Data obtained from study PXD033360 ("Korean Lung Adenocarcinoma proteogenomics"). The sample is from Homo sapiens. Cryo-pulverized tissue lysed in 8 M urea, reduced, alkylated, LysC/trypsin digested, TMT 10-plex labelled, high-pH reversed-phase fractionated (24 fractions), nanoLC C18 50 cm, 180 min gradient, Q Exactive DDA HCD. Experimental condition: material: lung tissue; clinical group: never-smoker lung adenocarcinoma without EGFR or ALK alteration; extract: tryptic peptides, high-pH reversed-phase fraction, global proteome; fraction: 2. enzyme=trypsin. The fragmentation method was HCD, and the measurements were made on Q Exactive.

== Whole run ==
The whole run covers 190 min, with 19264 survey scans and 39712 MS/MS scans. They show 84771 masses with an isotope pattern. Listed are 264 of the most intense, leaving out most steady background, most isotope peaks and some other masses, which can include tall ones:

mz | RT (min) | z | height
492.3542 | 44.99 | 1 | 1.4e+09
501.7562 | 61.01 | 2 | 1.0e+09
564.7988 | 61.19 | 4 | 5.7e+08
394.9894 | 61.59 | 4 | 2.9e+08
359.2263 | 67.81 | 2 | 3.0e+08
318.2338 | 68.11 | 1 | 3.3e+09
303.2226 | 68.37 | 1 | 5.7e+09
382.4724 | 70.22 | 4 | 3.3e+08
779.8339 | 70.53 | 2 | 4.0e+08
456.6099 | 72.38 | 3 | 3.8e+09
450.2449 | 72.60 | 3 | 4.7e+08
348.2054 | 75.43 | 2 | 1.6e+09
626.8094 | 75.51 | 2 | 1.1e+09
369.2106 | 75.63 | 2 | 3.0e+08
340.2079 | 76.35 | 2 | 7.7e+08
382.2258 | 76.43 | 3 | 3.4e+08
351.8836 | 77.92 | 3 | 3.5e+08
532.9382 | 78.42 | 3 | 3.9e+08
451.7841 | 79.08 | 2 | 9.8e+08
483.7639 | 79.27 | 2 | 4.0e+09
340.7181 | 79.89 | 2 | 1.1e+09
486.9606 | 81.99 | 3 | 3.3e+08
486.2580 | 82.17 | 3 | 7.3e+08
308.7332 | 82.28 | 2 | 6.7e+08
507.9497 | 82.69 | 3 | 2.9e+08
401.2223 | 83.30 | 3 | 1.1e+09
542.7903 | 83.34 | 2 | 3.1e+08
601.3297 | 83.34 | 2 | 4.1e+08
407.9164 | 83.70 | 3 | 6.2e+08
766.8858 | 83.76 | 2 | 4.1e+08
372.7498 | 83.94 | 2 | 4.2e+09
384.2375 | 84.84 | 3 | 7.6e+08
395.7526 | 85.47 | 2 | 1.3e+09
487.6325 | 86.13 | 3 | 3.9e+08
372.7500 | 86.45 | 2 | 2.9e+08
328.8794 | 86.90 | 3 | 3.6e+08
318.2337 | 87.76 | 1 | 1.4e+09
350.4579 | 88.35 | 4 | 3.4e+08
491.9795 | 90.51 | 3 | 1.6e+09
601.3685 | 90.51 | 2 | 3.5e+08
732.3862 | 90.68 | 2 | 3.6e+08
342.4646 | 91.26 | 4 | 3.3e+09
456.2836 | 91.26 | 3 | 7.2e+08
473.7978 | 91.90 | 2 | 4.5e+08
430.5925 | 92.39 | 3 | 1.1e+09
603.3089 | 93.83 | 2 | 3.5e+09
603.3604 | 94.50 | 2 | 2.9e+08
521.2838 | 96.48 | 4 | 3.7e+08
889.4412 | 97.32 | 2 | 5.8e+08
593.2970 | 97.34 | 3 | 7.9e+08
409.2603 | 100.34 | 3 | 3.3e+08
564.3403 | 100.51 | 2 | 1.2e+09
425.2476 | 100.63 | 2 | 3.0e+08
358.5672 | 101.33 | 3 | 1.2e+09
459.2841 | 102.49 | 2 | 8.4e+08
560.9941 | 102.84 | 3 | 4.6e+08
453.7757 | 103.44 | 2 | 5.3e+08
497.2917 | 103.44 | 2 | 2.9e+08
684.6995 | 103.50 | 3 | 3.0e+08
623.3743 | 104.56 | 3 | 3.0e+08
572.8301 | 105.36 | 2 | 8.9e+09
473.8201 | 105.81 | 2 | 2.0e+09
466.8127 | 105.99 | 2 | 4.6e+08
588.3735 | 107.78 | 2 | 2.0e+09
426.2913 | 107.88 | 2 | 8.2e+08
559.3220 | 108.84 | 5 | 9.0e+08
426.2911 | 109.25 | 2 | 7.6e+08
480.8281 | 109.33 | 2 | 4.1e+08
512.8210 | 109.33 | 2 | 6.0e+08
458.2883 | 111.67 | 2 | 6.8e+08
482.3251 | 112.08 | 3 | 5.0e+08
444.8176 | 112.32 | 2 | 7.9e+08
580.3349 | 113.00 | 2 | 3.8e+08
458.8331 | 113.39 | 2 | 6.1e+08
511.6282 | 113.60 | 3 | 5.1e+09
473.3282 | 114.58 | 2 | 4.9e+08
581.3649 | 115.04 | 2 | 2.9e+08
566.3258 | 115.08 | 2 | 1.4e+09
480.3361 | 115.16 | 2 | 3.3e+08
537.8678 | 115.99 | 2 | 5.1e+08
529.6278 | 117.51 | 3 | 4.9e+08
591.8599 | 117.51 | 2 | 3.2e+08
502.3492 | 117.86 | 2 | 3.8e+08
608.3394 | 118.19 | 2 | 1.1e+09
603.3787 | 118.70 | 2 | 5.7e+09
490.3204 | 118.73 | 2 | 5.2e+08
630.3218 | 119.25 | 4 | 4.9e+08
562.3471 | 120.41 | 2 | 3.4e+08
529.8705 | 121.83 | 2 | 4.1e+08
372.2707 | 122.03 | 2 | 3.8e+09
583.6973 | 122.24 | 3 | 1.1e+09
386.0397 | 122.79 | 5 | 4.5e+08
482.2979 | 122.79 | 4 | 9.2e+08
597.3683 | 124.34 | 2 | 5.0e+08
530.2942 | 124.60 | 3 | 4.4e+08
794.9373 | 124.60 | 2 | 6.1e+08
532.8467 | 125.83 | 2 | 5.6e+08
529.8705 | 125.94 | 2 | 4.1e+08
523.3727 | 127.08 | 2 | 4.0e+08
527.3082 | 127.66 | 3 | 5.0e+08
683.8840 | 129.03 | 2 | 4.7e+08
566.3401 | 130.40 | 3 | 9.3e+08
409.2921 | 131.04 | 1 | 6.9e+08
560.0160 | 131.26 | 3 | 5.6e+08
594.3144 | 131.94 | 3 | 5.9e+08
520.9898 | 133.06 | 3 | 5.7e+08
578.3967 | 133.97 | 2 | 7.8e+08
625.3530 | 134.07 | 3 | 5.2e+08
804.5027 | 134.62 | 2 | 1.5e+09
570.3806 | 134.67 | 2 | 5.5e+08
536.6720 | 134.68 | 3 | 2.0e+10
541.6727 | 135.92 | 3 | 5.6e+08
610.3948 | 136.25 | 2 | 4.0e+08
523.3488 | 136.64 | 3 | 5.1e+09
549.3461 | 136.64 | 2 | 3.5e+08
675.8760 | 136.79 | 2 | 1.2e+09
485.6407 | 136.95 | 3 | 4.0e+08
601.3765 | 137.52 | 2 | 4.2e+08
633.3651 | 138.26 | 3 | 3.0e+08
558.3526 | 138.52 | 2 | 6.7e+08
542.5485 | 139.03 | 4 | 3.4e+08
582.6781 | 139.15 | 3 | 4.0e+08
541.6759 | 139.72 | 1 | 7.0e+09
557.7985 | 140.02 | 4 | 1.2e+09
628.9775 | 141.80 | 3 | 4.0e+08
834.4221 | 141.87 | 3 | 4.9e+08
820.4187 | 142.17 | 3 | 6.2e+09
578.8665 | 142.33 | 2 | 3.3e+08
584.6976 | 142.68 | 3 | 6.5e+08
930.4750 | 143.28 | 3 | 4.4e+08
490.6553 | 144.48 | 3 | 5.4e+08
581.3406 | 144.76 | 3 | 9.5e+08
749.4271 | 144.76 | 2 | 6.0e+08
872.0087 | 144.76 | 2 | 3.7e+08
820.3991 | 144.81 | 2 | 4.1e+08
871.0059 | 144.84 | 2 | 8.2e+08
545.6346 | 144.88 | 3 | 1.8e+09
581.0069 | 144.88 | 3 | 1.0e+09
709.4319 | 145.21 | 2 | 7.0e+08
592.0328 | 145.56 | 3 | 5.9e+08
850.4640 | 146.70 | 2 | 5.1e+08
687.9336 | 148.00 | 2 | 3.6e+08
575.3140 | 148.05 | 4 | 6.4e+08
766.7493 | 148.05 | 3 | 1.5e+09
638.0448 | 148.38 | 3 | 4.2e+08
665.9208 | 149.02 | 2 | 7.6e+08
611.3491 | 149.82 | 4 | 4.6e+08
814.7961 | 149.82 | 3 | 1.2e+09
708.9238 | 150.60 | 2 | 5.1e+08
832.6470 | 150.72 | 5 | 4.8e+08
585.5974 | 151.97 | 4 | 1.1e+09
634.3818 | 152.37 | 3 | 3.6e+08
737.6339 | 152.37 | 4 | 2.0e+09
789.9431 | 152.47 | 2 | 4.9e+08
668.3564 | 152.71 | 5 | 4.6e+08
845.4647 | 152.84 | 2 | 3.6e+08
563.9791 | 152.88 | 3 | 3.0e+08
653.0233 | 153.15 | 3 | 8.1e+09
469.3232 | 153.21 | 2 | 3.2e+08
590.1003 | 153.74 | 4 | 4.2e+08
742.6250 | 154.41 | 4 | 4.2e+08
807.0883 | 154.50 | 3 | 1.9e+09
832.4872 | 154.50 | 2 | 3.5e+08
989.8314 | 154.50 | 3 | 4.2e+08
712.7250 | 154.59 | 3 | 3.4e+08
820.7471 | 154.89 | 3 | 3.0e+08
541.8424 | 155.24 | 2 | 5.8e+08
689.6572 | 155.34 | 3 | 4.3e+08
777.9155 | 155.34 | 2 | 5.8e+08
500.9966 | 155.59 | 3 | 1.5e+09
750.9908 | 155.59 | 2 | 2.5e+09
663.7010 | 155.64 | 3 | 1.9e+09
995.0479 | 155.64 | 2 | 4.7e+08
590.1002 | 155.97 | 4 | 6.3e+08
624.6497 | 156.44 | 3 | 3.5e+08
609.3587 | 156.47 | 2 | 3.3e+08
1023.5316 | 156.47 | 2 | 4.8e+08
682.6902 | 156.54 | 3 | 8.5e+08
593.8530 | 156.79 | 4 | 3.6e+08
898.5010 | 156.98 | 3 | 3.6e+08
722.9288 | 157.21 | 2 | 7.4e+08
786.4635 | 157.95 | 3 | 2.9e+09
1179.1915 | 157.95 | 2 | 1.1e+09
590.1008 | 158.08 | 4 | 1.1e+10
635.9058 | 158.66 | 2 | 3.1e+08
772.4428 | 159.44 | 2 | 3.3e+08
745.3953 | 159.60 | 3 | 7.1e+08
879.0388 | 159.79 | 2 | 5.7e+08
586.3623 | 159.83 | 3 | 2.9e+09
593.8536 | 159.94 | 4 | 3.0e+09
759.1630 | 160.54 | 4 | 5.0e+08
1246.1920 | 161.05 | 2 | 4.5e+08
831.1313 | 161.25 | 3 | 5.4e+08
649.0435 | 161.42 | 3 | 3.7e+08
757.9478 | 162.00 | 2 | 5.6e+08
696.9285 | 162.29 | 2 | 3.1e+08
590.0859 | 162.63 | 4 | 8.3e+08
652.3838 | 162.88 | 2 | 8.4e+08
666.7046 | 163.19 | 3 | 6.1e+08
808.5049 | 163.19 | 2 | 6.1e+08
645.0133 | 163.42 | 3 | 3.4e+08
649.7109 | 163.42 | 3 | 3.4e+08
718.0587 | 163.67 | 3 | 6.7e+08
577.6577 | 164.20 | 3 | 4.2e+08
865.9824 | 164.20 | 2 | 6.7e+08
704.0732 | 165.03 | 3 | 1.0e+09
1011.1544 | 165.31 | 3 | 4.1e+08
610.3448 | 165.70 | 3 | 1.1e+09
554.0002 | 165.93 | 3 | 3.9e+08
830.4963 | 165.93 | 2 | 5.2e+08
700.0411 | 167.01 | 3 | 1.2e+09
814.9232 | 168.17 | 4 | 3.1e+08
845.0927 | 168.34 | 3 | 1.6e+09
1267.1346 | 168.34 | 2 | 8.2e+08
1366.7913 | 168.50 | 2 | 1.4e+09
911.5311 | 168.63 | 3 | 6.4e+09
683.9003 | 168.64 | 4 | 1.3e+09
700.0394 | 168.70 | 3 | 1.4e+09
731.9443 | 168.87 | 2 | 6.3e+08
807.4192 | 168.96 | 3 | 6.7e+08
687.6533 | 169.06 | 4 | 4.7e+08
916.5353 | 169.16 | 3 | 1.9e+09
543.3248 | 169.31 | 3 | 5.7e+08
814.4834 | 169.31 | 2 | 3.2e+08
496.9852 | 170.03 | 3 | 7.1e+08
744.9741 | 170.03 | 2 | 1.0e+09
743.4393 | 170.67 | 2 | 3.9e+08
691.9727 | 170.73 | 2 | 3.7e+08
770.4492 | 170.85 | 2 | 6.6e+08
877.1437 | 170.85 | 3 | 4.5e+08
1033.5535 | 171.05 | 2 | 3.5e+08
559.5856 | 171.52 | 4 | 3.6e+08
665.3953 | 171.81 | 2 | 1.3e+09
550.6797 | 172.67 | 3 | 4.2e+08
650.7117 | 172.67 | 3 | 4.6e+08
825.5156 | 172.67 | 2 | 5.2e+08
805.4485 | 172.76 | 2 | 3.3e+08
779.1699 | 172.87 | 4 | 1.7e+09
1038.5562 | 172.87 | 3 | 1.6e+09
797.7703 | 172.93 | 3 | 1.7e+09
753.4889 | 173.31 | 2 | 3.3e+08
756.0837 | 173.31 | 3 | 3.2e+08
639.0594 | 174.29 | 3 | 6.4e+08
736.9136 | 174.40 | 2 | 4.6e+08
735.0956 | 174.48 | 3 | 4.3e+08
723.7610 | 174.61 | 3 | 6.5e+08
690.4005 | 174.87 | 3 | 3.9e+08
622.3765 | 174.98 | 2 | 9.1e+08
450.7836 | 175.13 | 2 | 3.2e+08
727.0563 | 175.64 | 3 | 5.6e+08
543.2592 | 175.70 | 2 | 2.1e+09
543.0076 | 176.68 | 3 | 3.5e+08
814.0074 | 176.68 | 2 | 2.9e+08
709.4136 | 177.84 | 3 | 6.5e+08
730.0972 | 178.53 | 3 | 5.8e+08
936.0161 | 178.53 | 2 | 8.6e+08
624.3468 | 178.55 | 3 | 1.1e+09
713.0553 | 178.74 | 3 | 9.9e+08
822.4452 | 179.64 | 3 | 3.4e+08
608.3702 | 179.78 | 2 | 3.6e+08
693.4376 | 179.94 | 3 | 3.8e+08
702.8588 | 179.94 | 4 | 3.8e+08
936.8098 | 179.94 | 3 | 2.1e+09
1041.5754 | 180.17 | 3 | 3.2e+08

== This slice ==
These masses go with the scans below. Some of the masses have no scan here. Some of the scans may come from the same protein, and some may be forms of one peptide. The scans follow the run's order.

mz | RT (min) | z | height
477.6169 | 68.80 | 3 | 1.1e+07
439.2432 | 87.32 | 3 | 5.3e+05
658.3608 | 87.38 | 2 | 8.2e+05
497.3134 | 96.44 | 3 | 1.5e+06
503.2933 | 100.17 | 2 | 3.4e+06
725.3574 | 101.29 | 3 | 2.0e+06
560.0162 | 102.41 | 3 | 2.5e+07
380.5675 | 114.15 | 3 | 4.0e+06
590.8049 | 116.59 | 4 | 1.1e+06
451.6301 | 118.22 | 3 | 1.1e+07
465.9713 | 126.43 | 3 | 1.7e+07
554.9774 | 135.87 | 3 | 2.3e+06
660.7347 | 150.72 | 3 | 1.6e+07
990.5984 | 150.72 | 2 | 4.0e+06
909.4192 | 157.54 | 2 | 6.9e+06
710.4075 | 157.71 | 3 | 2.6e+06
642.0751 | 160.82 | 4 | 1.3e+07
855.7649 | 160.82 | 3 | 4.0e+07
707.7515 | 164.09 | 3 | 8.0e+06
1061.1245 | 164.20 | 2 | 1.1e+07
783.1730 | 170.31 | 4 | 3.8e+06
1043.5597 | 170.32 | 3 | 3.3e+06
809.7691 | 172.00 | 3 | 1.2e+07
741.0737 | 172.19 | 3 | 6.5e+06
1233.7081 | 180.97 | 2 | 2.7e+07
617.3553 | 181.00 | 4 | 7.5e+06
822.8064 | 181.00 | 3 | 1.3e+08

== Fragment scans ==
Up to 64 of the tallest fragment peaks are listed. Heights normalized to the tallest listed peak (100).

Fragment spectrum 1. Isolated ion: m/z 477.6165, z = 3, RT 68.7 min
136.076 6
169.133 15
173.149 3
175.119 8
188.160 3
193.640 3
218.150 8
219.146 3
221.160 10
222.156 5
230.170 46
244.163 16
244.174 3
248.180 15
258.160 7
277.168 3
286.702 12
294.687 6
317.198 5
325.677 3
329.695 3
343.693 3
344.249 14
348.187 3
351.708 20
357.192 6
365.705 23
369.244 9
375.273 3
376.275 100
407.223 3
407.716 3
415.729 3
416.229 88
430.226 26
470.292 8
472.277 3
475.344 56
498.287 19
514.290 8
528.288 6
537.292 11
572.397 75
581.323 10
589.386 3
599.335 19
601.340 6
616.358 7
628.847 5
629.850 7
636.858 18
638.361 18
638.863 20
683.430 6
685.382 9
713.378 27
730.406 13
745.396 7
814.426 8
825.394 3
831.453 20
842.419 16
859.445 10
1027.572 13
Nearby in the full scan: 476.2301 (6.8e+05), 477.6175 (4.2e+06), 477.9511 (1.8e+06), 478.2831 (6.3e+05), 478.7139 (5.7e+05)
Fragment ions: 376.28: y1 | 475.34: y2 | 572.40: y3 | 286.70: y3++ | 193.64: b1++ | 258.16: b2++ | 616.36: b3 | 730.41: b4 | 365.71: b4++ | 859.45: b5 | 430.23: b5++ | 528.29: b7++ | 683.43: y4-H2O | 514.29: y7-H2O++ | 498.29: b2-NH3 | 599.34: b3-NH3 | 713.38: b4-NH3 | 357.19: b4-NH3++ | 842.42: b5-NH3 | 831.45: a5 | 230.17: tag ion
Top hit: [+229.1629]-RETNEPVK[+229.1629] (confidence 99%)

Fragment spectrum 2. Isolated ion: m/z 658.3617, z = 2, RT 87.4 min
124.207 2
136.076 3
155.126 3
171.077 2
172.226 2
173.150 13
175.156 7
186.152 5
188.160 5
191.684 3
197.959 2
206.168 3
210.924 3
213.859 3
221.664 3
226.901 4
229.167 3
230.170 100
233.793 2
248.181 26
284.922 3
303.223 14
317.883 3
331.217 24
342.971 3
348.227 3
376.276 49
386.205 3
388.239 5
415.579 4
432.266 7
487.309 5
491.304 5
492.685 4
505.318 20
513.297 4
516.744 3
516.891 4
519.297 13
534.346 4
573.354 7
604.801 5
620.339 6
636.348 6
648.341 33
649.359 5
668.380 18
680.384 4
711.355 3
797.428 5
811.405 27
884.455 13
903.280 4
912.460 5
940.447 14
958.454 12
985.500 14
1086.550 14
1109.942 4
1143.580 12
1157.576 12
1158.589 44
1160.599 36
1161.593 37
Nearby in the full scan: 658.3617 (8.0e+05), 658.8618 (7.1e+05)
Fragment ions: 376.28: y1 | 505.32: y2 | 668.38: y3 | 797.43: y4 | 884.46: y5 | 985.50: y6 | 331.22: b1 | 432.27: b2 | 519.30: b3 | 648.34: b4 | 811.41: b5 | 940.45: b6 | 487.31: y2-H2O | 303.22: a1 | 491.30: a3 | 649.36: parent-H2O++ | 136.08: imm(Y) | 230.17: tag ion
Top hit: [+229.1629]-TTSEYEK[+229.1629] (confidence 99%)

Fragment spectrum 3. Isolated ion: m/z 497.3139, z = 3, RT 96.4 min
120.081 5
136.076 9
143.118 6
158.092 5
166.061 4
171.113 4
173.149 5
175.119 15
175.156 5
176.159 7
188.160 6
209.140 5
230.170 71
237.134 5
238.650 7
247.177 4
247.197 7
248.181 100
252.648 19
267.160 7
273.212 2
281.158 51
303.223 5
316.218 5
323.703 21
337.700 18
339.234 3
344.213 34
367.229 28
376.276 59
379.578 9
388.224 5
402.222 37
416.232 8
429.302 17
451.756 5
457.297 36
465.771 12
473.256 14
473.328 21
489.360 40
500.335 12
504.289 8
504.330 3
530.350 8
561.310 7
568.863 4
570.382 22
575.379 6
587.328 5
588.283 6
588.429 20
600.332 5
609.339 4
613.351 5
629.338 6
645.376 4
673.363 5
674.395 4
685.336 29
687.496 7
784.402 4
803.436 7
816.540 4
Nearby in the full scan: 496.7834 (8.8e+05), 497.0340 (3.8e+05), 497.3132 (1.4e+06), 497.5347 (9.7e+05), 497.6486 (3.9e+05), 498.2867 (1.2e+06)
Fragment ions: 376.28: y1 | 489.36: y2 | 588.43: y3 | 687.50: y4 | 816.54: y5 | 367.23: b1 | 504.29: b2 | 252.65: b2++ | 561.31: b3 | 281.16: b3++ | 674.40: b4 | 337.70: b4++ | 803.44: b5 | 402.22: b5++ | 451.76: b6++ | 339.23: a1 | 230.17: tag ion
Top hit: [+229.1629]-HHGLEVVIK[+229.1629] (confidence 99%)

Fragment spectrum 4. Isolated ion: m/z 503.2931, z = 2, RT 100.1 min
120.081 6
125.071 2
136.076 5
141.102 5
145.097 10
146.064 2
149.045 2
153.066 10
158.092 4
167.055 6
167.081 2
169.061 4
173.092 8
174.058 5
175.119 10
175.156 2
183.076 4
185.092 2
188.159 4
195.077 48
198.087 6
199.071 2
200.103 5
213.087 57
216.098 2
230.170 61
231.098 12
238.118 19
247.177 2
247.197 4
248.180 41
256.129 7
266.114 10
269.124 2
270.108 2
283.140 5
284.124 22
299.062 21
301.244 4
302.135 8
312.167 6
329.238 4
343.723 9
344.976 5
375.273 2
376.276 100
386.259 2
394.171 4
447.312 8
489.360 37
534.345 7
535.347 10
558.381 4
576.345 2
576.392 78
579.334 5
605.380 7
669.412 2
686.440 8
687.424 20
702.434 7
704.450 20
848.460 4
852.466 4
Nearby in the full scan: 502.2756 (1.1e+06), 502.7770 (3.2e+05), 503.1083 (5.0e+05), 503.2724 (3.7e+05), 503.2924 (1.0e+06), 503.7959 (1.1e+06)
Fragment ions: 376.28: y1 | 489.36: y2 | 576.39: y3 | 704.45: y4 | 231.10: b2 | 302.14: b3 | 558.38: y3-H2O | 686.44: y4-H2O | 687.42: y4-NH3 | 343.72: y4-H2O++ | 213.09: b2-H2O | 284.12: b3-H2O | 145.10: TA-CO internal | 173.09: TA internal | 198.09: QS-H2O internal | 200.10: AQ internal | 216.10: QS internal | 230.17: tag ion
Top hit: [+42.0106]-STAQSLK[+229.1629] (confidence 99%)

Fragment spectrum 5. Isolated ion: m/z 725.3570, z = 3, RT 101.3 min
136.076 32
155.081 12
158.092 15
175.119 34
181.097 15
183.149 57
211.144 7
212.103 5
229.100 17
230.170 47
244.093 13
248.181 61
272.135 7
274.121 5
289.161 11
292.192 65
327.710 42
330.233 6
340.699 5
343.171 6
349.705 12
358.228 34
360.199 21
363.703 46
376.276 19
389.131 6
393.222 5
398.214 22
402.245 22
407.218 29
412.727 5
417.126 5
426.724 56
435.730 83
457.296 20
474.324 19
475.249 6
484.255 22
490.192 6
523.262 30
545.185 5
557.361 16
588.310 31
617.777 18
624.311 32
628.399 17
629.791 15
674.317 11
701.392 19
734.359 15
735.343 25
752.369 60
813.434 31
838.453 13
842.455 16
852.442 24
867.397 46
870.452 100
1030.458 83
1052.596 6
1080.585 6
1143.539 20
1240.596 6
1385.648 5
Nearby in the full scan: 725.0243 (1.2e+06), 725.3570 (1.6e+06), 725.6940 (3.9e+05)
Fragment ions: 175.12: y1 | 289.16: y3 | 360.20: y4 | 523.26: y5 | 624.31: y6 | 752.37: y7 | 867.40: y8 | 1030.46: y9 | 1143.54: y10 | 1240.60: y11 | 358.23: b1 | 457.30: b2 | 158.09: y1-NH3 | 272.14: y3-NH3 | 343.17: y4-NH3 | 734.36: y7-H2O | 735.34: y7-NH3 | 813.43: b6-CH4SO | 870.45: b7-CH4SO | 1080.59: b9-CH4SO | 330.23: a1 | 136.08: imm(Y) | 230.17: tag ion
Top hit: [+229.1629]-QVM[+15.9949]ADSGPIYDQTYAGGR (confidence 90%)

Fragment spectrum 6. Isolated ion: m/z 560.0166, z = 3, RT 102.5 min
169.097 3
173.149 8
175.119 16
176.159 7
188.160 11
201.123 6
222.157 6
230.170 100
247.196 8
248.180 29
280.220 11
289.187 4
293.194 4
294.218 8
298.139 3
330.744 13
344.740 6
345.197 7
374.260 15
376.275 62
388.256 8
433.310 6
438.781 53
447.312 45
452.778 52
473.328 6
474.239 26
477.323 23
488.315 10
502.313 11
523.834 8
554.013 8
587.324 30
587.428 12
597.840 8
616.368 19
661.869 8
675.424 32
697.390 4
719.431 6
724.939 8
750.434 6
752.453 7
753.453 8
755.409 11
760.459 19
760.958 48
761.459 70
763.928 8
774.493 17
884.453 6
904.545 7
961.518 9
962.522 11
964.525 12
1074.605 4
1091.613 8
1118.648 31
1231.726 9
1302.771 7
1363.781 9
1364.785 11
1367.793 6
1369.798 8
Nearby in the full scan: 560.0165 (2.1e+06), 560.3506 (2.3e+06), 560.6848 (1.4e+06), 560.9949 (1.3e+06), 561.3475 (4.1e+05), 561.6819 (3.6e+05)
Fragment ions: 376.28: y1 | 447.31: y2 | 675.42: y4 | 774.49: y5 | 1091.61: y8 | 587.43: b1 | 294.22: b1++ | 344.74: b2++ | 388.26: b3++ | 904.55: b4 | 452.78: b4++ | 502.31: b5++ | 1118.65: b6 | 1231.73: b7 | 616.37: b7++ | 1302.77: b8 | 554.01: parent-H2O+++ | 230.17: tag ion
Top hit: [+229.1629]-K[+229.1629]TSEVDLAK[+229.1629] (confidence 99%)

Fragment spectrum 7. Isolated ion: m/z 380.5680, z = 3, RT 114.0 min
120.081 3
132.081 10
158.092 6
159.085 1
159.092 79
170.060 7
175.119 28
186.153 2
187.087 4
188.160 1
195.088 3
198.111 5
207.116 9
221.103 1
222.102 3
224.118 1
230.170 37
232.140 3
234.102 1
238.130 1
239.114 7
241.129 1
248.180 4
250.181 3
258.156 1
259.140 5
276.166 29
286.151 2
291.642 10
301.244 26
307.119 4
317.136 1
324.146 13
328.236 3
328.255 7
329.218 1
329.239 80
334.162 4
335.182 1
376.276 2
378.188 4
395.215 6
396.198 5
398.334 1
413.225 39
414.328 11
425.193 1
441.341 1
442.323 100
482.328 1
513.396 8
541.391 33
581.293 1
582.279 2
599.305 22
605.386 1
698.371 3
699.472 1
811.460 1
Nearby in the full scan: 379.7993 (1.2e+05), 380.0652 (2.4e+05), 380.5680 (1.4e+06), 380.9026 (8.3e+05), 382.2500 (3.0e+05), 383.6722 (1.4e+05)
Fragment ions: 175.12: y1 | 276.17: y2 | 413.23: y3 | 207.12: y3++ | 599.31: y4 | 698.37: y5 | 811.46: y6 | 329.24: b1 | 442.32: b2 | 541.39: b3 | 158.09: y1-NH3 | 258.16: y2-H2O | 259.14: y2-NH3 | 395.22: y3-H2O | 396.20: y3-NH3 | 198.11: y3-H2O++ | 581.29: y4-H2O | 582.28: y4-NH3 | 291.64: y4-NH3++ | 301.24: a1 | 414.33: a2 | 513.40: a3 | 221.10: HT-H2O internal | 239.11: HT internal | 324.15: WH internal | 425.19: WHT internal | 159.09: imm(W) | 230.17: tag ion
Top hit: [+229.1629]-VLVWHTR (confidence 99%)

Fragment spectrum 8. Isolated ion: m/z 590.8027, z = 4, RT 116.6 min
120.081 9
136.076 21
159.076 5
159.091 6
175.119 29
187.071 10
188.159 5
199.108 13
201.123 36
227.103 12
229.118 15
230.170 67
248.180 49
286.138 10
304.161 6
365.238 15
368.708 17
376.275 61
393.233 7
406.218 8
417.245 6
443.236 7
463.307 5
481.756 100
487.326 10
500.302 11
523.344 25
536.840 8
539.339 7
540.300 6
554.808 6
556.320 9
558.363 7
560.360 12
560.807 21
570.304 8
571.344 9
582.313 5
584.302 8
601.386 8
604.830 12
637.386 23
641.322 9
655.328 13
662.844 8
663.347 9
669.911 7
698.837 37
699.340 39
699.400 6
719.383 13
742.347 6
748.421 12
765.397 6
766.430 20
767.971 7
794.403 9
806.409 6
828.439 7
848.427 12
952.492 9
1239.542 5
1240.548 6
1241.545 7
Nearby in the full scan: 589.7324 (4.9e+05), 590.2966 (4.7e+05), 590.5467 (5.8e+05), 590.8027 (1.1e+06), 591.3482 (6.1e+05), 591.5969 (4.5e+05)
Fragment ions: 175.12: y1 | 304.16: y2 | 368.71: y5++ | 481.76: y7++ | 393.23: b1 | 540.30: b2 | 655.33: b3 | 406.22: b4++ | 584.30: b7++ | 641.32: b8++ | 698.84: b9++ | 443.24: y3-NH3 | 556.32: y4-NH3 | 719.38: y5-NH3 | 848.43: y6-NH3 | 794.40: b4-NH3 | 365.24: a1 | 120.08: imm(F) | 136.08: imm(Y) | 230.17: tag ion | 699.34: b9++ isotope
Top hit: [+229.1629]-YFDRINENDPEYIRER picked at isotope +2 (confidence 90%)

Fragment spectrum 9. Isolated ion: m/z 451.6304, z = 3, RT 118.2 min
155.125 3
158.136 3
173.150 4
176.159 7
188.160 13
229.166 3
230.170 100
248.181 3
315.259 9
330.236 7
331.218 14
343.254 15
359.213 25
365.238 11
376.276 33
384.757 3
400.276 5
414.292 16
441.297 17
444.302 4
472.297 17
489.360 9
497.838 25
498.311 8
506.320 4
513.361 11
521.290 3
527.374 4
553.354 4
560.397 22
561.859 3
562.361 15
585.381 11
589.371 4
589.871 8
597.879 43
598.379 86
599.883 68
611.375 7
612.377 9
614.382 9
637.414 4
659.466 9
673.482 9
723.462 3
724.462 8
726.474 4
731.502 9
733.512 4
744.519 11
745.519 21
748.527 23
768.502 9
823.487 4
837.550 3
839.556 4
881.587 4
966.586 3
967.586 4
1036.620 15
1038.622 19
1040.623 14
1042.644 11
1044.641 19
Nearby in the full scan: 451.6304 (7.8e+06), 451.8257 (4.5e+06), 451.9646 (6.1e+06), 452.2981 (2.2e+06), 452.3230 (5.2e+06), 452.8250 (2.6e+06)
Fragment ions: 376.28: y1 | 768.50: y4 | 384.76: y4++ | 881.59: y5 | 441.30: y5++ | 343.25: b1 | 472.30: b2 | 585.38: b3 | 315.26: a1 | 444.30: a2 | 230.17: tag ion
Top hit: [+229.1629]-LELVRHK[+229.1629] (confidence 35%)

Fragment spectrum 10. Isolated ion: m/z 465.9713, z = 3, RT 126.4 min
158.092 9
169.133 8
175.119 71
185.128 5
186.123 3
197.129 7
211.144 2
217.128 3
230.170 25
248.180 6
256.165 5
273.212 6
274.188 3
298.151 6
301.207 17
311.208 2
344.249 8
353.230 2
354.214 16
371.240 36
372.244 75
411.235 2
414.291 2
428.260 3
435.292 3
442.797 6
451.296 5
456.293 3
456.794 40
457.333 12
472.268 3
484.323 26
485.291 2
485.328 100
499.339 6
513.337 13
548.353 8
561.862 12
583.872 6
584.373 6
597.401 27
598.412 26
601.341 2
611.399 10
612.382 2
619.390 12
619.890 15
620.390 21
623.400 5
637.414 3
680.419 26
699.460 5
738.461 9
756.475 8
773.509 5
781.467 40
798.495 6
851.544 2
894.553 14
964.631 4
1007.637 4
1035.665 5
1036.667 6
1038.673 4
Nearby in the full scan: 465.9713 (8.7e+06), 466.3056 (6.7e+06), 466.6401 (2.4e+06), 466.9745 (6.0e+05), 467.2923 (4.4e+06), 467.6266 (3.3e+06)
Fragment ions: 175.12: y1 | 274.19: y2 | 371.24: y3 | 186.12: y3++ | 484.32: y4 | 798.50: y7 | 456.29: y8++ | 548.35: y10++ | 301.21: b1 | 372.24: b2 | 485.33: b3 | 598.41: b4 | 699.46: b5 | 756.48: b6 | 456.79: b7++ | 513.34: b8++ | 561.86: b9++ | 611.40: b10++ | 158.09: y1-NH3 | 353.23: y3-H2O | 354.21: y3-NH3 | 623.40: y5-NH3 | 680.42: y6-NH3 | 781.47: y7-NH3 | 894.55: y8-NH3 | 273.21: a1 | 344.25: a2 | 457.33: a3 | 169.13: PV-CO internal | 185.13: AL internal | 197.13: PV internal | 211.14: LP internal | 428.26: LTGR internal | 230.17: tag ion
Top hit: [+229.1629]-AALLTGRLPVR (confidence 99%)

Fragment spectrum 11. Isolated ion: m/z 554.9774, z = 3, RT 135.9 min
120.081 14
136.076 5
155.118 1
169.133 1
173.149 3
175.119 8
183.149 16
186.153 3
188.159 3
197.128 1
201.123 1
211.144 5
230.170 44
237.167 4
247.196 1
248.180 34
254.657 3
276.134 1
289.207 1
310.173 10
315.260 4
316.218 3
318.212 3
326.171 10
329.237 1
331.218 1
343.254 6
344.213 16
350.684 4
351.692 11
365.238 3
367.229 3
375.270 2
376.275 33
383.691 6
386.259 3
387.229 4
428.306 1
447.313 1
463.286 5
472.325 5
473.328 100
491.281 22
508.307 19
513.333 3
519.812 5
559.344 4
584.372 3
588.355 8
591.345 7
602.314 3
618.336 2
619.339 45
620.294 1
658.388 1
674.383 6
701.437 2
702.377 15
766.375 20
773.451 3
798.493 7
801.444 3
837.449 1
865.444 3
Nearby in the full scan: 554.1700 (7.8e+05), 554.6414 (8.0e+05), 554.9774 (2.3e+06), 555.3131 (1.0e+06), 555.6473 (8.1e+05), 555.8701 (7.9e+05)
Fragment ions: 376.28: y1 | 473.33: y2 | 237.17: y2++ | 588.36: y3 | 701.44: y4 | 798.49: y5 | 344.21: b1 | 491.28: b2 | 619.34: b3 | 766.38: b4 | 865.44: b5 | 602.31: b3-NH3 | 702.38: b4-CH4SO | 801.44: b5-CH4SO | 316.22: a1 | 463.29: a2 | 591.35: a3 | 837.45: a5 | 169.13: VP-CO internal | 183.15: PL-CO internal | 197.13: VP internal | 211.14: PL internal | 276.13: FQ internal | 326.17: PLD internal | 120.08: imm(F) | 230.17: tag ion
Top hit: [+229.1629]-NFQM[+15.9949]VPLDPK[+229.1629] (confidence 90%)

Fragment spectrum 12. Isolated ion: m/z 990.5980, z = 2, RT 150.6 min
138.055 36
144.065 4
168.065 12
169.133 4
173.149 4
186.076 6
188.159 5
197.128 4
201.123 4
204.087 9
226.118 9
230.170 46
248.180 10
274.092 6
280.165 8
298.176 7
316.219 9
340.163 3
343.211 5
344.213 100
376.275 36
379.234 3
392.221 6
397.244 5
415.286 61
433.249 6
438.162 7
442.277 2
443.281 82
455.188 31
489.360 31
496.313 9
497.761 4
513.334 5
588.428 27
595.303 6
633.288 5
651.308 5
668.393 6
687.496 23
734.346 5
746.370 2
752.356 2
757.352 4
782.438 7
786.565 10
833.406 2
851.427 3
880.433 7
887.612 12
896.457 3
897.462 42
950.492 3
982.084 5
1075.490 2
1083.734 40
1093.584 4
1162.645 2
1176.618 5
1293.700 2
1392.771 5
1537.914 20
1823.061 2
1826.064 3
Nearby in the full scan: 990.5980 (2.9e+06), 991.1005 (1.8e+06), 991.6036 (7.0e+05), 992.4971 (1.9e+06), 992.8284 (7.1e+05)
Fragment ions: 376.28: y1 | 489.36: y2 | 588.43: y3 | 687.50: y4 | 786.57: y5 | 887.61: y6 | 1083.73: y8 | 1537.91: y12 | 344.21: b1 | 443.28: b2 | 668.39: b4 | 782.44: b5 | 897.46: b6 | 1093.58: b8 | 1293.70: b10 | 1392.77: b11 | 880.43: b6-NH3 | 1176.62: b9-H2O | 316.22: a1 | 415.29: a2 | 982.08: parent-NH3++ | 169.13: VP-CO internal | 197.13: VP internal | 201.12: VT internal | 226.12: PQ internal | 280.17: PVT-H2O internal | 298.18: PVT internal | 340.16: PQN internal | 397.24: PVTV internal | 455.19: PQND internal | 496.31: PVTVV internal | 651.31: PQNDPV internal | 230.17: tag ion
Top hit: [+229.1629]-NVPQNDPVTVVVLK[+229.1629] (confidence 99%)

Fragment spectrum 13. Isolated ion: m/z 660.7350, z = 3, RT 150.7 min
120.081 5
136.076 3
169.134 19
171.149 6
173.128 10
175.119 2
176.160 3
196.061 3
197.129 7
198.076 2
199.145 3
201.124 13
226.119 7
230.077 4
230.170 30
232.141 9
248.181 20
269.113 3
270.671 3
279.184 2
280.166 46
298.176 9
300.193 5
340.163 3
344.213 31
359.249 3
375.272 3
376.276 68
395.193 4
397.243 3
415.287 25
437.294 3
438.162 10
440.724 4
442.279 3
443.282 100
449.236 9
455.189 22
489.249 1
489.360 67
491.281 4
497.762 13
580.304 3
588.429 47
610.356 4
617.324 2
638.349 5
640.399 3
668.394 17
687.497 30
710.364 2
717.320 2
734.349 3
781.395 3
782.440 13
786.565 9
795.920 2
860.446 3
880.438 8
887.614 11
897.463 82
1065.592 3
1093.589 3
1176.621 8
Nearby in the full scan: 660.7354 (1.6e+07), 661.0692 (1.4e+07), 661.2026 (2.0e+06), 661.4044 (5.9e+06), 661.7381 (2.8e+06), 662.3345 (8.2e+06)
The same neutral mass as scan 12, at another charge and at about the same time. The peaks in common include scan 12's b6, b8, y1, y2, y3, y4, y5 and y6.
Fragment ions: 376.28: y1 | 489.36: y2 | 588.43: y3 | 687.50: y4 | 786.57: y5 | 887.61: y6 | 344.21: b1 | 443.28: b2 | 668.39: b4 | 782.44: b5 | 897.46: b6 | 1093.59: b8 | 359.25: y1-NH3 | 880.44: b6-NH3 | 1176.62: b9-H2O | 415.29: a2 | 640.40: a4 | 1065.59: a8 | 169.13: VP-CO internal | 171.15: VV-CO internal | 173.13: VT-CO internal | 197.13: VP internal | 199.15: VV internal | 201.12: VT internal | 226.12: PQ internal | 230.08: ND internal | 280.17: PVT-H2O internal | 298.18: PVT internal | 300.19: VTV internal | 340.16: PQN internal | 397.24: PVTV internal | 455.19: PQND internal | 230.17: tag ion
Top hit: [+229.1629]-NVPQNDPVTVVVLK[+229.1629] (confidence 99%)

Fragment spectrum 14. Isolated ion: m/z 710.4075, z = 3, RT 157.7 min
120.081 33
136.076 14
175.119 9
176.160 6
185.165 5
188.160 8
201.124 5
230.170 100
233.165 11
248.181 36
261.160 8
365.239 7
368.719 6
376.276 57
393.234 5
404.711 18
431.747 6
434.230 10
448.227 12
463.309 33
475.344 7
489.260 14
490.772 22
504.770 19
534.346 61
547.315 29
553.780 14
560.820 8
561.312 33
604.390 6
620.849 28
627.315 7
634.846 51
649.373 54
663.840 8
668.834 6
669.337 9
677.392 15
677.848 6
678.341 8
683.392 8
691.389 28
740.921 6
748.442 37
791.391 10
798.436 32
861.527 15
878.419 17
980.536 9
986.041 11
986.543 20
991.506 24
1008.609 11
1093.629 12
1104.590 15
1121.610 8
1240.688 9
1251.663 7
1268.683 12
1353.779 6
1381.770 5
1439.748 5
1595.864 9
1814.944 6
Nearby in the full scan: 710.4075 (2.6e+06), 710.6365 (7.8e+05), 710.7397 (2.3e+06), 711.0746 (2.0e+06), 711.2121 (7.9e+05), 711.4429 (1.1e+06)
Fragment ions: 376.28: y1 | 463.31: y2 | 534.35: y3 | 649.37: y4 | 748.44: y5 | 861.53: y6 | 393.23: b1 | 404.71: b5++ | 448.23: b6++ | 504.77: b7++ | 1121.61: b8 | 561.31: b8++ | 1268.68: b9 | 634.85: b9++ | 1381.77: b10 | 691.39: b10++ | 740.92: b11++ | 1595.86: b12 | 798.44: b12++ | 791.39: b5-NH3 | 878.42: b6-NH3 | 991.51: b7-NH3 | 1104.59: b8-NH3 | 1251.66: b9-NH3 | 365.24: a1 | 1093.63: a8 | 1240.69: a9 | 1353.78: a10 | 201.12: SL internal | 233.17: IF-CO internal | 261.16: IF internal | 120.08: imm(F) | 136.08: imm(Y) | 230.17: tag ion
Top hit: [+229.1629]-YSGRDSLIFLVDASK[+229.1629] (confidence 99%)

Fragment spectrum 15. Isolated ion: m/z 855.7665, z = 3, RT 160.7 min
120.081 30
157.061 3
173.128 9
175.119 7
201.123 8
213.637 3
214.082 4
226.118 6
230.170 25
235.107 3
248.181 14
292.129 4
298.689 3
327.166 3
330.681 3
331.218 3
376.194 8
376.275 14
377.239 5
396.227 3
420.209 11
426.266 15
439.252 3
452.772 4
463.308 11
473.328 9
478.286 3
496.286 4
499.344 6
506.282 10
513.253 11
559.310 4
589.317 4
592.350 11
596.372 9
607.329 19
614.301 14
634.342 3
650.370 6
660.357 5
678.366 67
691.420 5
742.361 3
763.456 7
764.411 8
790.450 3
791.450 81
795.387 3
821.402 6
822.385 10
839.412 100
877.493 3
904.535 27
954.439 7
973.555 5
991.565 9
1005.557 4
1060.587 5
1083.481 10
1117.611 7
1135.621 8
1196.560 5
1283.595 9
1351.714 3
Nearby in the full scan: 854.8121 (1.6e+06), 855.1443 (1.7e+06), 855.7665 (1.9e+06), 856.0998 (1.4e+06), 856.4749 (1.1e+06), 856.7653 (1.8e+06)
Fragment ions: 175.12: y1 | 376.19: y3 | 513.25: y4 | 614.30: y5 | 742.36: y6 | 839.41: y7 | 420.21: y7++ | 954.44: y8 | 1083.48: y9 | 1196.56: y10 | 1283.60: y11 | 377.24: b1 | 506.28: b2 | 607.33: b3 | 678.37: b4 | 791.45: b5 | 904.54: b6 | 991.57: b7 | 1135.62: b9 | 821.40: y7-H2O | 822.39: y7-NH3 | 589.32: b3-H2O | 660.36: b4-H2O | 973.56: b7-H2O | 1060.59: b8-H2O | 1117.61: b9-H2O | 1351.71: b11-H2O | 478.29: a2 | 650.37: a4 | 763.46: a5 | 173.13: LS-CO internal | 201.12: LS internal | 226.12: PQ internal | 235.11: FS internal | 292.13: SGF internal | 327.17: PQT internal | 120.08: imm(F) | 230.17: tag ion
Top hit: [+229.1629]-FETALLSSGFSLEDPQTHSNR (confidence 99%)

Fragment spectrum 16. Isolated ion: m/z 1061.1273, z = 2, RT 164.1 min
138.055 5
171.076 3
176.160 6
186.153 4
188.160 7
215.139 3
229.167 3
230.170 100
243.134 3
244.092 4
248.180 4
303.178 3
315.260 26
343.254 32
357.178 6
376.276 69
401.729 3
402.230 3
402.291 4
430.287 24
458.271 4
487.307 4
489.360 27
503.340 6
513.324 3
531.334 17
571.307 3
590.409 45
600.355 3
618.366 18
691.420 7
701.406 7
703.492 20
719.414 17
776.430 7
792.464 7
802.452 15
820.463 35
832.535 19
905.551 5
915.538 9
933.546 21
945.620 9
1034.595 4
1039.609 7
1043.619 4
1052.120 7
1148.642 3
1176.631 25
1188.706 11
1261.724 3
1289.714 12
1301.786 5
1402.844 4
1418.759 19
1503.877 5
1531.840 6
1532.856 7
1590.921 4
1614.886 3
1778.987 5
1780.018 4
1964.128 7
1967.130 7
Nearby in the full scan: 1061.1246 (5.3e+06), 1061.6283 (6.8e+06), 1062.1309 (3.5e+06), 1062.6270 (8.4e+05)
Fragment ions: 376.28: y1 | 489.36: y2 | 590.41: y3 | 703.49: y4 | 832.54: y5 | 945.62: y6 | 1188.71: y8 | 1301.79: y9 | 1402.84: y10 | 1503.88: y11 | 1590.92: y12 | 1778.99: y14 | 343.25: b1 | 430.29: b2 | 531.33: b3 | 618.37: b4 | 719.41: b5 | 820.46: b6 | 933.55: b7 | 1176.63: b9 | 1289.71: b10 | 1418.76: b11 | 1531.84: b12 | 513.32: b3-H2O | 600.36: b4-H2O | 701.41: b5-H2O | 802.45: b6-H2O | 915.54: b7-H2O | 1614.89: b13-H2O | 315.26: a1 | 402.29: a2 | 503.34: a3 | 691.42: a5 | 792.46: a6 | 905.55: a7 | 1148.64: a9 | 1261.72: a10 | 1052.12: parent-H2O++ | 215.14: TI internal | 243.13: IE internal | 244.09: EN internal | 357.18: IEN internal | 230.17: tag ion | 1532.86: b12 isotope
Top hit: [+229.1629]-LSTSTTIENIEITIK[+229.1629] (confidence 99%)

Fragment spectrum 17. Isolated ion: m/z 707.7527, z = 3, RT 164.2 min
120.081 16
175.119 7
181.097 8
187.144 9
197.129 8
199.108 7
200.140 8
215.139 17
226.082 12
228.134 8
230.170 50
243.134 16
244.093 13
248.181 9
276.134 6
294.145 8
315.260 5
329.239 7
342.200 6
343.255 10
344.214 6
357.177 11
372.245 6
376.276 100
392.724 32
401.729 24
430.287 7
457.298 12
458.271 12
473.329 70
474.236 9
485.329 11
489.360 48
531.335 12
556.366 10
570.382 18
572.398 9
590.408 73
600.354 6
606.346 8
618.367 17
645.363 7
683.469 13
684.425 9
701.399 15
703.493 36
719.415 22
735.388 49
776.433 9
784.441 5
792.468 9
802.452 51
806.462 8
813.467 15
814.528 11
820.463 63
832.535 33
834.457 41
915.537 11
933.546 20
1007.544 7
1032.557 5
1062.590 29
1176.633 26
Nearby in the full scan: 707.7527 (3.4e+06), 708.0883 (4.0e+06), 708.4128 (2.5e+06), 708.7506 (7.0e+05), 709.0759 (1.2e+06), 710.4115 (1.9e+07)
Same neutral mass as scan 16, at another charge and at about the same time. Recurring here: that scan's b6, b7, b9, y1, y2, y3, y4 and y5.
Fragment ions: 376.28: y1 | 489.36: y2 | 590.41: y3 | 703.49: y4 | 832.54: y5 | 343.26: b1 | 430.29: b2 | 531.34: b3 | 618.37: b4 | 719.42: b5 | 820.46: b6 | 933.55: b7 | 1062.59: b8 | 1176.63: b9 | 572.40: y3-H2O | 814.53: y5-H2O | 600.35: b4-H2O | 701.40: b5-H2O | 802.45: b6-H2O | 915.54: b7-H2O | 315.26: a1 | 792.47: a6 | 187.14: TI-CO internal | 197.13: TI-H2O internal | 200.14: NI-CO internal | 215.14: TI internal | 226.08: EN-H2O internal | 228.13: NI internal | 243.13: IE internal | 244.09: EN internal | 357.18: IEN internal | 230.17: tag ion
Top hit: [+229.1629]-LSTSTTIENIEITIK[+229.1629] (confidence 99%)

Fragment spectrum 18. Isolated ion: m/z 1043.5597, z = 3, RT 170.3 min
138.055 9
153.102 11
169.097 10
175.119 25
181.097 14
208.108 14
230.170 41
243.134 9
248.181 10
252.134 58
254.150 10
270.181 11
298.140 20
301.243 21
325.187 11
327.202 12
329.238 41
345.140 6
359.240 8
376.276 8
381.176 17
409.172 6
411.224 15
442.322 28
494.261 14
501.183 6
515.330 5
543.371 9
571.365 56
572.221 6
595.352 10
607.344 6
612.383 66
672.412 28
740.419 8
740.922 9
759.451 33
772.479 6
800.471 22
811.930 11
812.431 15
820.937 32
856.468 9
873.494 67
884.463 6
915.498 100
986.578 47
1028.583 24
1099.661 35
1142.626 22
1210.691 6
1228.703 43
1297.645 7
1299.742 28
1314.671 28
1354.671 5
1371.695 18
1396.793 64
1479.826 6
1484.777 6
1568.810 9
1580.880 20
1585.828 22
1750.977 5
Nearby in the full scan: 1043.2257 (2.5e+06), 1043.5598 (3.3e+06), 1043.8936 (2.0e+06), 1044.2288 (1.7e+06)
Fragment ions: 175.12: y1 | 359.24: y3 | 515.33: y5 | 612.38: y6 | 759.45: y7 | 873.49: y8 | 986.58: y9 | 1099.66: y10 | 1228.70: y11 | 1299.74: y12 | 1396.79: y13 | 329.24: b1 | 442.32: b2 | 571.37: b3 | 672.41: b4 | 800.47: b5 | 915.50: b6 | 1028.58: b7 | 1142.63: b8 | 1314.67: b10 | 1371.70: b11 | 1484.78: b12 | 595.35: y6-NH3 | 856.47: y8-NH3 | 1210.69: y11-H2O | 1479.83: y14-H2O | 740.42: y14-H2O++ | 1580.88: y15-CH4SO | 1750.98: y17-CH4SO | 1297.65: b10-NH3 | 1354.67: b11-NH3 | 301.24: a1 | 543.37: a3 | 772.48: a5 | 169.10: PA internal | 243.13: LE internal | 254.15: PGV internal | 298.14: PAE internal | 325.19: PGVA internal | 345.14: TQD internal | 411.22: PAEL internal | 230.17: tag ion | 740.92: y14-H2O++ isotope
Top hit: [+229.1629]-VLETQDLNGDGLM[+15.9949]TPAELINFPGVALR (confidence 99%)

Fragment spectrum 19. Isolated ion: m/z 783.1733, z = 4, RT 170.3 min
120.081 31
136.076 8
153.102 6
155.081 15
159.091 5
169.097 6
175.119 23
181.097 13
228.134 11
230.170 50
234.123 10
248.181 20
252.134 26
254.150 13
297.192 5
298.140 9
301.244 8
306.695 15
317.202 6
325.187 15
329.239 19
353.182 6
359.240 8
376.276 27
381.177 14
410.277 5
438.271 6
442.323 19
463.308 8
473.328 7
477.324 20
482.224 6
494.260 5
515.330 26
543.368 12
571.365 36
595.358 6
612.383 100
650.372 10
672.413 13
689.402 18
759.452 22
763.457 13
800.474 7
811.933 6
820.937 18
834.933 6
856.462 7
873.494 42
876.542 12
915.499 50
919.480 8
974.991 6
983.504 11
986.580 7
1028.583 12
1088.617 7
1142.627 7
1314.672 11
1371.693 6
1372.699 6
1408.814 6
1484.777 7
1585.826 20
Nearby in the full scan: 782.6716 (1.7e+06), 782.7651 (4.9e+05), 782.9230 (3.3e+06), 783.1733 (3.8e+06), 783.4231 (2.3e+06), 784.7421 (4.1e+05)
Fragment ions: 175.12: y1 | 359.24: y3 | 515.33: y5 | 612.38: y6 | 306.70: y6++ | 759.45: y7 | 873.49: y8 | 986.58: y9 | 650.37: y12++ | 329.24: b1 | 442.32: b2 | 571.37: b3 | 672.41: b4 | 800.47: b5 | 915.50: b6 | 1028.58: b7 | 1142.63: b8 | 1314.67: b10 | 1371.69: b11 | 1484.78: b12 | 595.36: y6-NH3 | 856.46: y8-NH3 | 301.24: a1 | 543.37: a3 | 155.08: PG internal | 169.10: PA internal | 228.13: LN internal | 254.15: PGV internal | 298.14: PAE internal | 325.19: PGVA internal | 438.27: PGVAL internal | 120.08: imm(F) | 230.17: tag ion | 1372.70: b11 isotope
Top hit: [+229.1629]-VLETQDLNGDGLM[+15.9949]TPAELINFPGVALR picked at isotope +1 (confidence 75%) or [+229.1629]-VLETQDLNGDGLMTP[+15.9949]AELINFPGVALR picked at isotope +1 (confidence 10%)
The fragments leave the site open.

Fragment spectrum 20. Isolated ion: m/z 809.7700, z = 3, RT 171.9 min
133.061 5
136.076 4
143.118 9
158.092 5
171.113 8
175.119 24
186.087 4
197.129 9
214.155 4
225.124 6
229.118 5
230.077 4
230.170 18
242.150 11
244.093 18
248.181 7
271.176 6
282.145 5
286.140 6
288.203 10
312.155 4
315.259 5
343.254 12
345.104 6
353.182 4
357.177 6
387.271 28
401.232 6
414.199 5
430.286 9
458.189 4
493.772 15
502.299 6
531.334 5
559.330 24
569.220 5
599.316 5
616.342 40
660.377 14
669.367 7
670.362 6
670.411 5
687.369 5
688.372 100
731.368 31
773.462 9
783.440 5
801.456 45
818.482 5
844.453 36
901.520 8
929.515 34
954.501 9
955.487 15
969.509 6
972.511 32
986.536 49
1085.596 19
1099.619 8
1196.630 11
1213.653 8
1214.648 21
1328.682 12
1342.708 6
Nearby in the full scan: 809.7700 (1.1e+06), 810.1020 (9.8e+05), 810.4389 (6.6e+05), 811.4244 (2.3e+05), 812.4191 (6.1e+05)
Fragment ions: 175.12: y1 | 288.20: y2 | 387.27: y3 | 502.30: y4 | 616.34: y5 | 731.37: y6 | 844.45: y7 | 972.51: y8 | 1085.60: y9 | 1213.65: y10 | 1328.68: y11 | 343.25: b1 | 430.29: b2 | 559.33: b3 | 688.37: b4 | 801.46: b5 | 929.52: b6 | 986.54: b7 | 1099.62: b8 | 1214.65: b9 | 1342.71: b10 | 158.09: y1-NH3 | 271.18: y2-NH3 | 599.32: y5-NH3 | 954.50: y8-H2O | 955.49: y8-NH3 | 670.36: b4-H2O | 783.44: b5-H2O | 969.51: b7-NH3 | 1196.63: b9-H2O | 315.26: a1 | 531.33: a3 | 660.38: a4 | 773.46: a5 | 901.52: a6 | 143.12: GL-CO internal | 171.11: GL internal | 186.09: QG internal | 214.16: LQ-CO internal | 229.12: LD internal | 230.08: DN internal | 242.15: LQ internal | 244.09: DQ internal | 286.14: GLD internal | 345.10: DND internal | 357.18: LDQ internal | 414.20: QGLD internal | 458.19: LDND internal | 230.17: tag ion
Top hit: [+229.1629]-LSEELQGLDQLQLDNDVLR (confidence 99%)

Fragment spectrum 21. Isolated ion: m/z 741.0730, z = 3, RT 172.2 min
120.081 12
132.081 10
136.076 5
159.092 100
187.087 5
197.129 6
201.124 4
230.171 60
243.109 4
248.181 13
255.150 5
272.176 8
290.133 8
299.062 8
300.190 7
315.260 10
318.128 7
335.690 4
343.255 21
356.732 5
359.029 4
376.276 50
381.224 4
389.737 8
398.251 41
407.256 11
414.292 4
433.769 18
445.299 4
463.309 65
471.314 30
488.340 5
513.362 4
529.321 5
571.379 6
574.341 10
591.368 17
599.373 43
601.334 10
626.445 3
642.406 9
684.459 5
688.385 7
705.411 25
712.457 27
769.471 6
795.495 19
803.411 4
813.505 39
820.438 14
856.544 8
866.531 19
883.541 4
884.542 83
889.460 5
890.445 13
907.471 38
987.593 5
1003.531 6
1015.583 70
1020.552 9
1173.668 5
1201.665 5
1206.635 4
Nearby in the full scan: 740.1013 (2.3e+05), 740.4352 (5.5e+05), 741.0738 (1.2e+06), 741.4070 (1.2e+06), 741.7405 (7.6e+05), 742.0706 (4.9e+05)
Fragment ions: 376.28: y1 | 463.31: y2 | 591.37: y3 | 705.41: y4 | 820.44: y5 | 907.47: y6 | 1020.55: y7 | 1206.64: y8 | 343.26: b1 | 471.31: b2 | 599.37: b3 | 712.46: b4 | 813.51: b5 | 884.54: b6 | 1015.58: b7 | 1201.67: b8 | 445.30: y2-H2O | 574.34: y3-NH3 | 688.39: y4-NH3 | 803.41: y5-NH3 | 889.46: y6-H2O | 890.45: y6-NH3 | 1003.53: y7-NH3 | 795.50: b5-H2O | 866.53: b6-H2O | 315.26: a1 | 571.38: a3 | 684.46: a4 | 856.54: a6 | 987.59: a7 | 1173.67: a8 | 201.12: LS internal | 243.11: NQ internal | 290.13: MW-CO internal | 318.13: MW internal | 159.09: imm(W) | 230.17: tag ion
Top hit: [+229.1629]-LQQLTAMWLSDNQSK[+229.1629] (confidence 99%)

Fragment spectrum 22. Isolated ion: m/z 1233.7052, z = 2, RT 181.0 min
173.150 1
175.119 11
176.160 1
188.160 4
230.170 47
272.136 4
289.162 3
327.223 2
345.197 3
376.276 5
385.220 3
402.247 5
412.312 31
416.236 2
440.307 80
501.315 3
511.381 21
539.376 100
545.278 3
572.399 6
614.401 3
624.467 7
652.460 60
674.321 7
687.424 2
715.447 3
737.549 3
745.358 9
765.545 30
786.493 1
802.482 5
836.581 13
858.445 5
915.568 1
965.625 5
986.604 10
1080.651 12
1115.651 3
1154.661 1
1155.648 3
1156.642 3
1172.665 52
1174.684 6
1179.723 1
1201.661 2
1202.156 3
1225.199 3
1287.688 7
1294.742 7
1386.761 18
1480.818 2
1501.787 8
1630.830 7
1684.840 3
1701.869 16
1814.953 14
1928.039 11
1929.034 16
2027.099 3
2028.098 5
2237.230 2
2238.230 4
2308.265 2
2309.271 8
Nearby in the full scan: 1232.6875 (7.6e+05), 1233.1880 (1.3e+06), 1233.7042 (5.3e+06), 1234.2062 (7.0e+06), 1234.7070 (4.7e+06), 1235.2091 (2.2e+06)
Fragment ions: 175.12: y1 | 289.16: y2 | 402.25: y3 | 501.32: y4 | 614.40: y5 | 715.45: y6 | 802.48: y7 | 915.57: y8 | 986.60: y9 | 1115.65: y10 | 1172.67: y11 | 1287.69: y12 | 1386.76: y13 | 1501.79: y14 | 1630.83: y15 | 1701.87: y16 | 1814.95: y17 | 1928.04: y18 | 2027.10: y19 | 327.22: b1 | 440.31: b2 | 539.38: b3 | 652.46: b4 | 765.55: b5 | 836.58: b6 | 965.63: b7 | 1080.65: b8 | 1179.72: b9 | 1294.74: b10 | 1480.82: b12 | 272.14: y2-NH3 | 385.22: y3-NH3 | 1154.66: y11-H2O | 1155.65: y11-NH3 | 1684.84: y16-NH3 | 412.31: a2 | 511.38: a3 | 624.47: a4 | 737.55: a5 | 1225.20: parent-NH3++ | 230.17: tag ion | 1156.64: y11-NH3 isotope | 1929.03: y18 isotope | 2028.10: y19 isotope
Top hit: [+229.1629]-PLVIIAEDVDGEALSTLVLNR (confidence 99%)

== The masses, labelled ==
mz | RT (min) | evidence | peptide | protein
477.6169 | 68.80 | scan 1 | [+229.1629]-RETNEPVK[+229.1629] | XRCC6
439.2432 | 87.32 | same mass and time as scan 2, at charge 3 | [+229.1629]-TTSEYEK[+229.1629] | HSPD1
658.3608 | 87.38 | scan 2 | [+229.1629]-TTSEYEK[+229.1629] | HSPD1
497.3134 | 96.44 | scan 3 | [+229.1629]-HHGLEVVIK[+229.1629] | USF1
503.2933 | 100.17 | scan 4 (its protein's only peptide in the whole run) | [+42.0106]-STAQSLK[+229.1629] | ACYP2 (rests on one peptide)
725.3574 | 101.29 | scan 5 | [+229.1629]-QVM[+15.9949]ADSGPIYDQTYAGGR | THBS2
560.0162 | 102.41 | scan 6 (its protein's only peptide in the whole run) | [+229.1629]-K[+229.1629]TSEVDLAK[+229.1629] | PDCD6IP (rests on one peptide)
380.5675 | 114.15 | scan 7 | [+229.1629]-VLVWHTR | B3GAT3 (or a close relative)
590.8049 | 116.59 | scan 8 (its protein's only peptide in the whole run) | [+229.1629]-YFDRINENDPEYIRER picked at isotope +2 | ADD3 (rests on one peptide)
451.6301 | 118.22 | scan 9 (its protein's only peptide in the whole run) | [+229.1629]-LELVRHK[+229.1629] (only a guess) | TBC1D2, if the peptide is right (rests on one peptide)
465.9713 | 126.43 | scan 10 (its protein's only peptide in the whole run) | [+229.1629]-AALLTGRLPVR | ARSA (rests on one peptide)
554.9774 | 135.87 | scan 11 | [+229.1629]-NFQM[+15.9949]VPLDPK[+229.1629] | THBS2
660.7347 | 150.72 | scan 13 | [+229.1629]-NVPQNDPVTVVVLK[+229.1629] | MNDA
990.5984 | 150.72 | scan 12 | [+229.1629]-NVPQNDPVTVVVLK[+229.1629] | MNDA
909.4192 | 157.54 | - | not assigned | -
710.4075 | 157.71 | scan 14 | [+229.1629]-YSGRDSLIFLVDASK[+229.1629] | XRCC6
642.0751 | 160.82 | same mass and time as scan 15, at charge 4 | [+229.1629]-FETALLSSGFSLEDPQTHSNR | HSP90AB1
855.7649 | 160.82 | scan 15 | [+229.1629]-FETALLSSGFSLEDPQTHSNR | HSP90AB1
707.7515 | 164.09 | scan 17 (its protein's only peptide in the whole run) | [+229.1629]-LSTSTTIENIEITIK[+229.1629] | ADD3 (rests on one peptide)
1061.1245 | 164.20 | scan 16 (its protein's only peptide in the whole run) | [+229.1629]-LSTSTTIENIEITIK[+229.1629] | ADD3 (rests on one peptide)
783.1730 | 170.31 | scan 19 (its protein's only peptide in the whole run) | [+229.1629]-VLETQDLNGDGLM[+15.9949]TPAELINFPGVALR picked at isotope +1 (site uncertain) | CGREF1 (rests on one peptide)
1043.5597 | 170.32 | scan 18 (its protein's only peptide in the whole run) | [+229.1629]-VLETQDLNGDGLM[+15.9949]TPAELINFPGVALR | CGREF1 (rests on one peptide)
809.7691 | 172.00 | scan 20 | [+229.1629]-LSEELQGLDQLQLDNDVLR | USF1
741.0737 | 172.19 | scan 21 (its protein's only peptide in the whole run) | [+229.1629]-LQQLTAMWLSDNQSK[+229.1629] | ERBIN (rests on one peptide)
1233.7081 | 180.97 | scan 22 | [+229.1629]-PLVIIAEDVDGEALSTLVLNR | HSPD1
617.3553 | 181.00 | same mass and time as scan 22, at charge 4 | [+229.1629]-PLVIIAEDVDGEALSTLVLNR | HSPD1
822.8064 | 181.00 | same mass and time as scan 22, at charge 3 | [+229.1629]-PLVIIAEDVDGEALSTLVLNR | HSPD1

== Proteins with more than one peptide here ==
- Scans 1 and 14: 2 peptides of X-ray repair cross-complementing protein 6 (XRCC6, P12956). These scans cover residues 32-46 and 290-297 of its 609 residues.
- Scans 2 and 22: 2 peptides of 60 kDa heat shock protein, mitochondrial (HSPD1, P10809). These scans cover residues 270-290 and 381-387 of its 573 residues.
- Scans 3 and 20: 2 peptides of Upstream stimulatory factor 1 (USF1, P22415). These scans cover residues 261-279 and 298-306 of its 310 residues.
- Scans 5 and 11: 2 peptides of Thrombospondin-2 (THBS2, P35442). These scans cover residues 961-970 and 1132-1149 of its 1172 residues.
- Scans 8, 16 and 17: 2 peptides of Gamma-adducin (ADD3, Q9UEY8). These scans cover residues 24-39 and 649-663 of its 706 residues.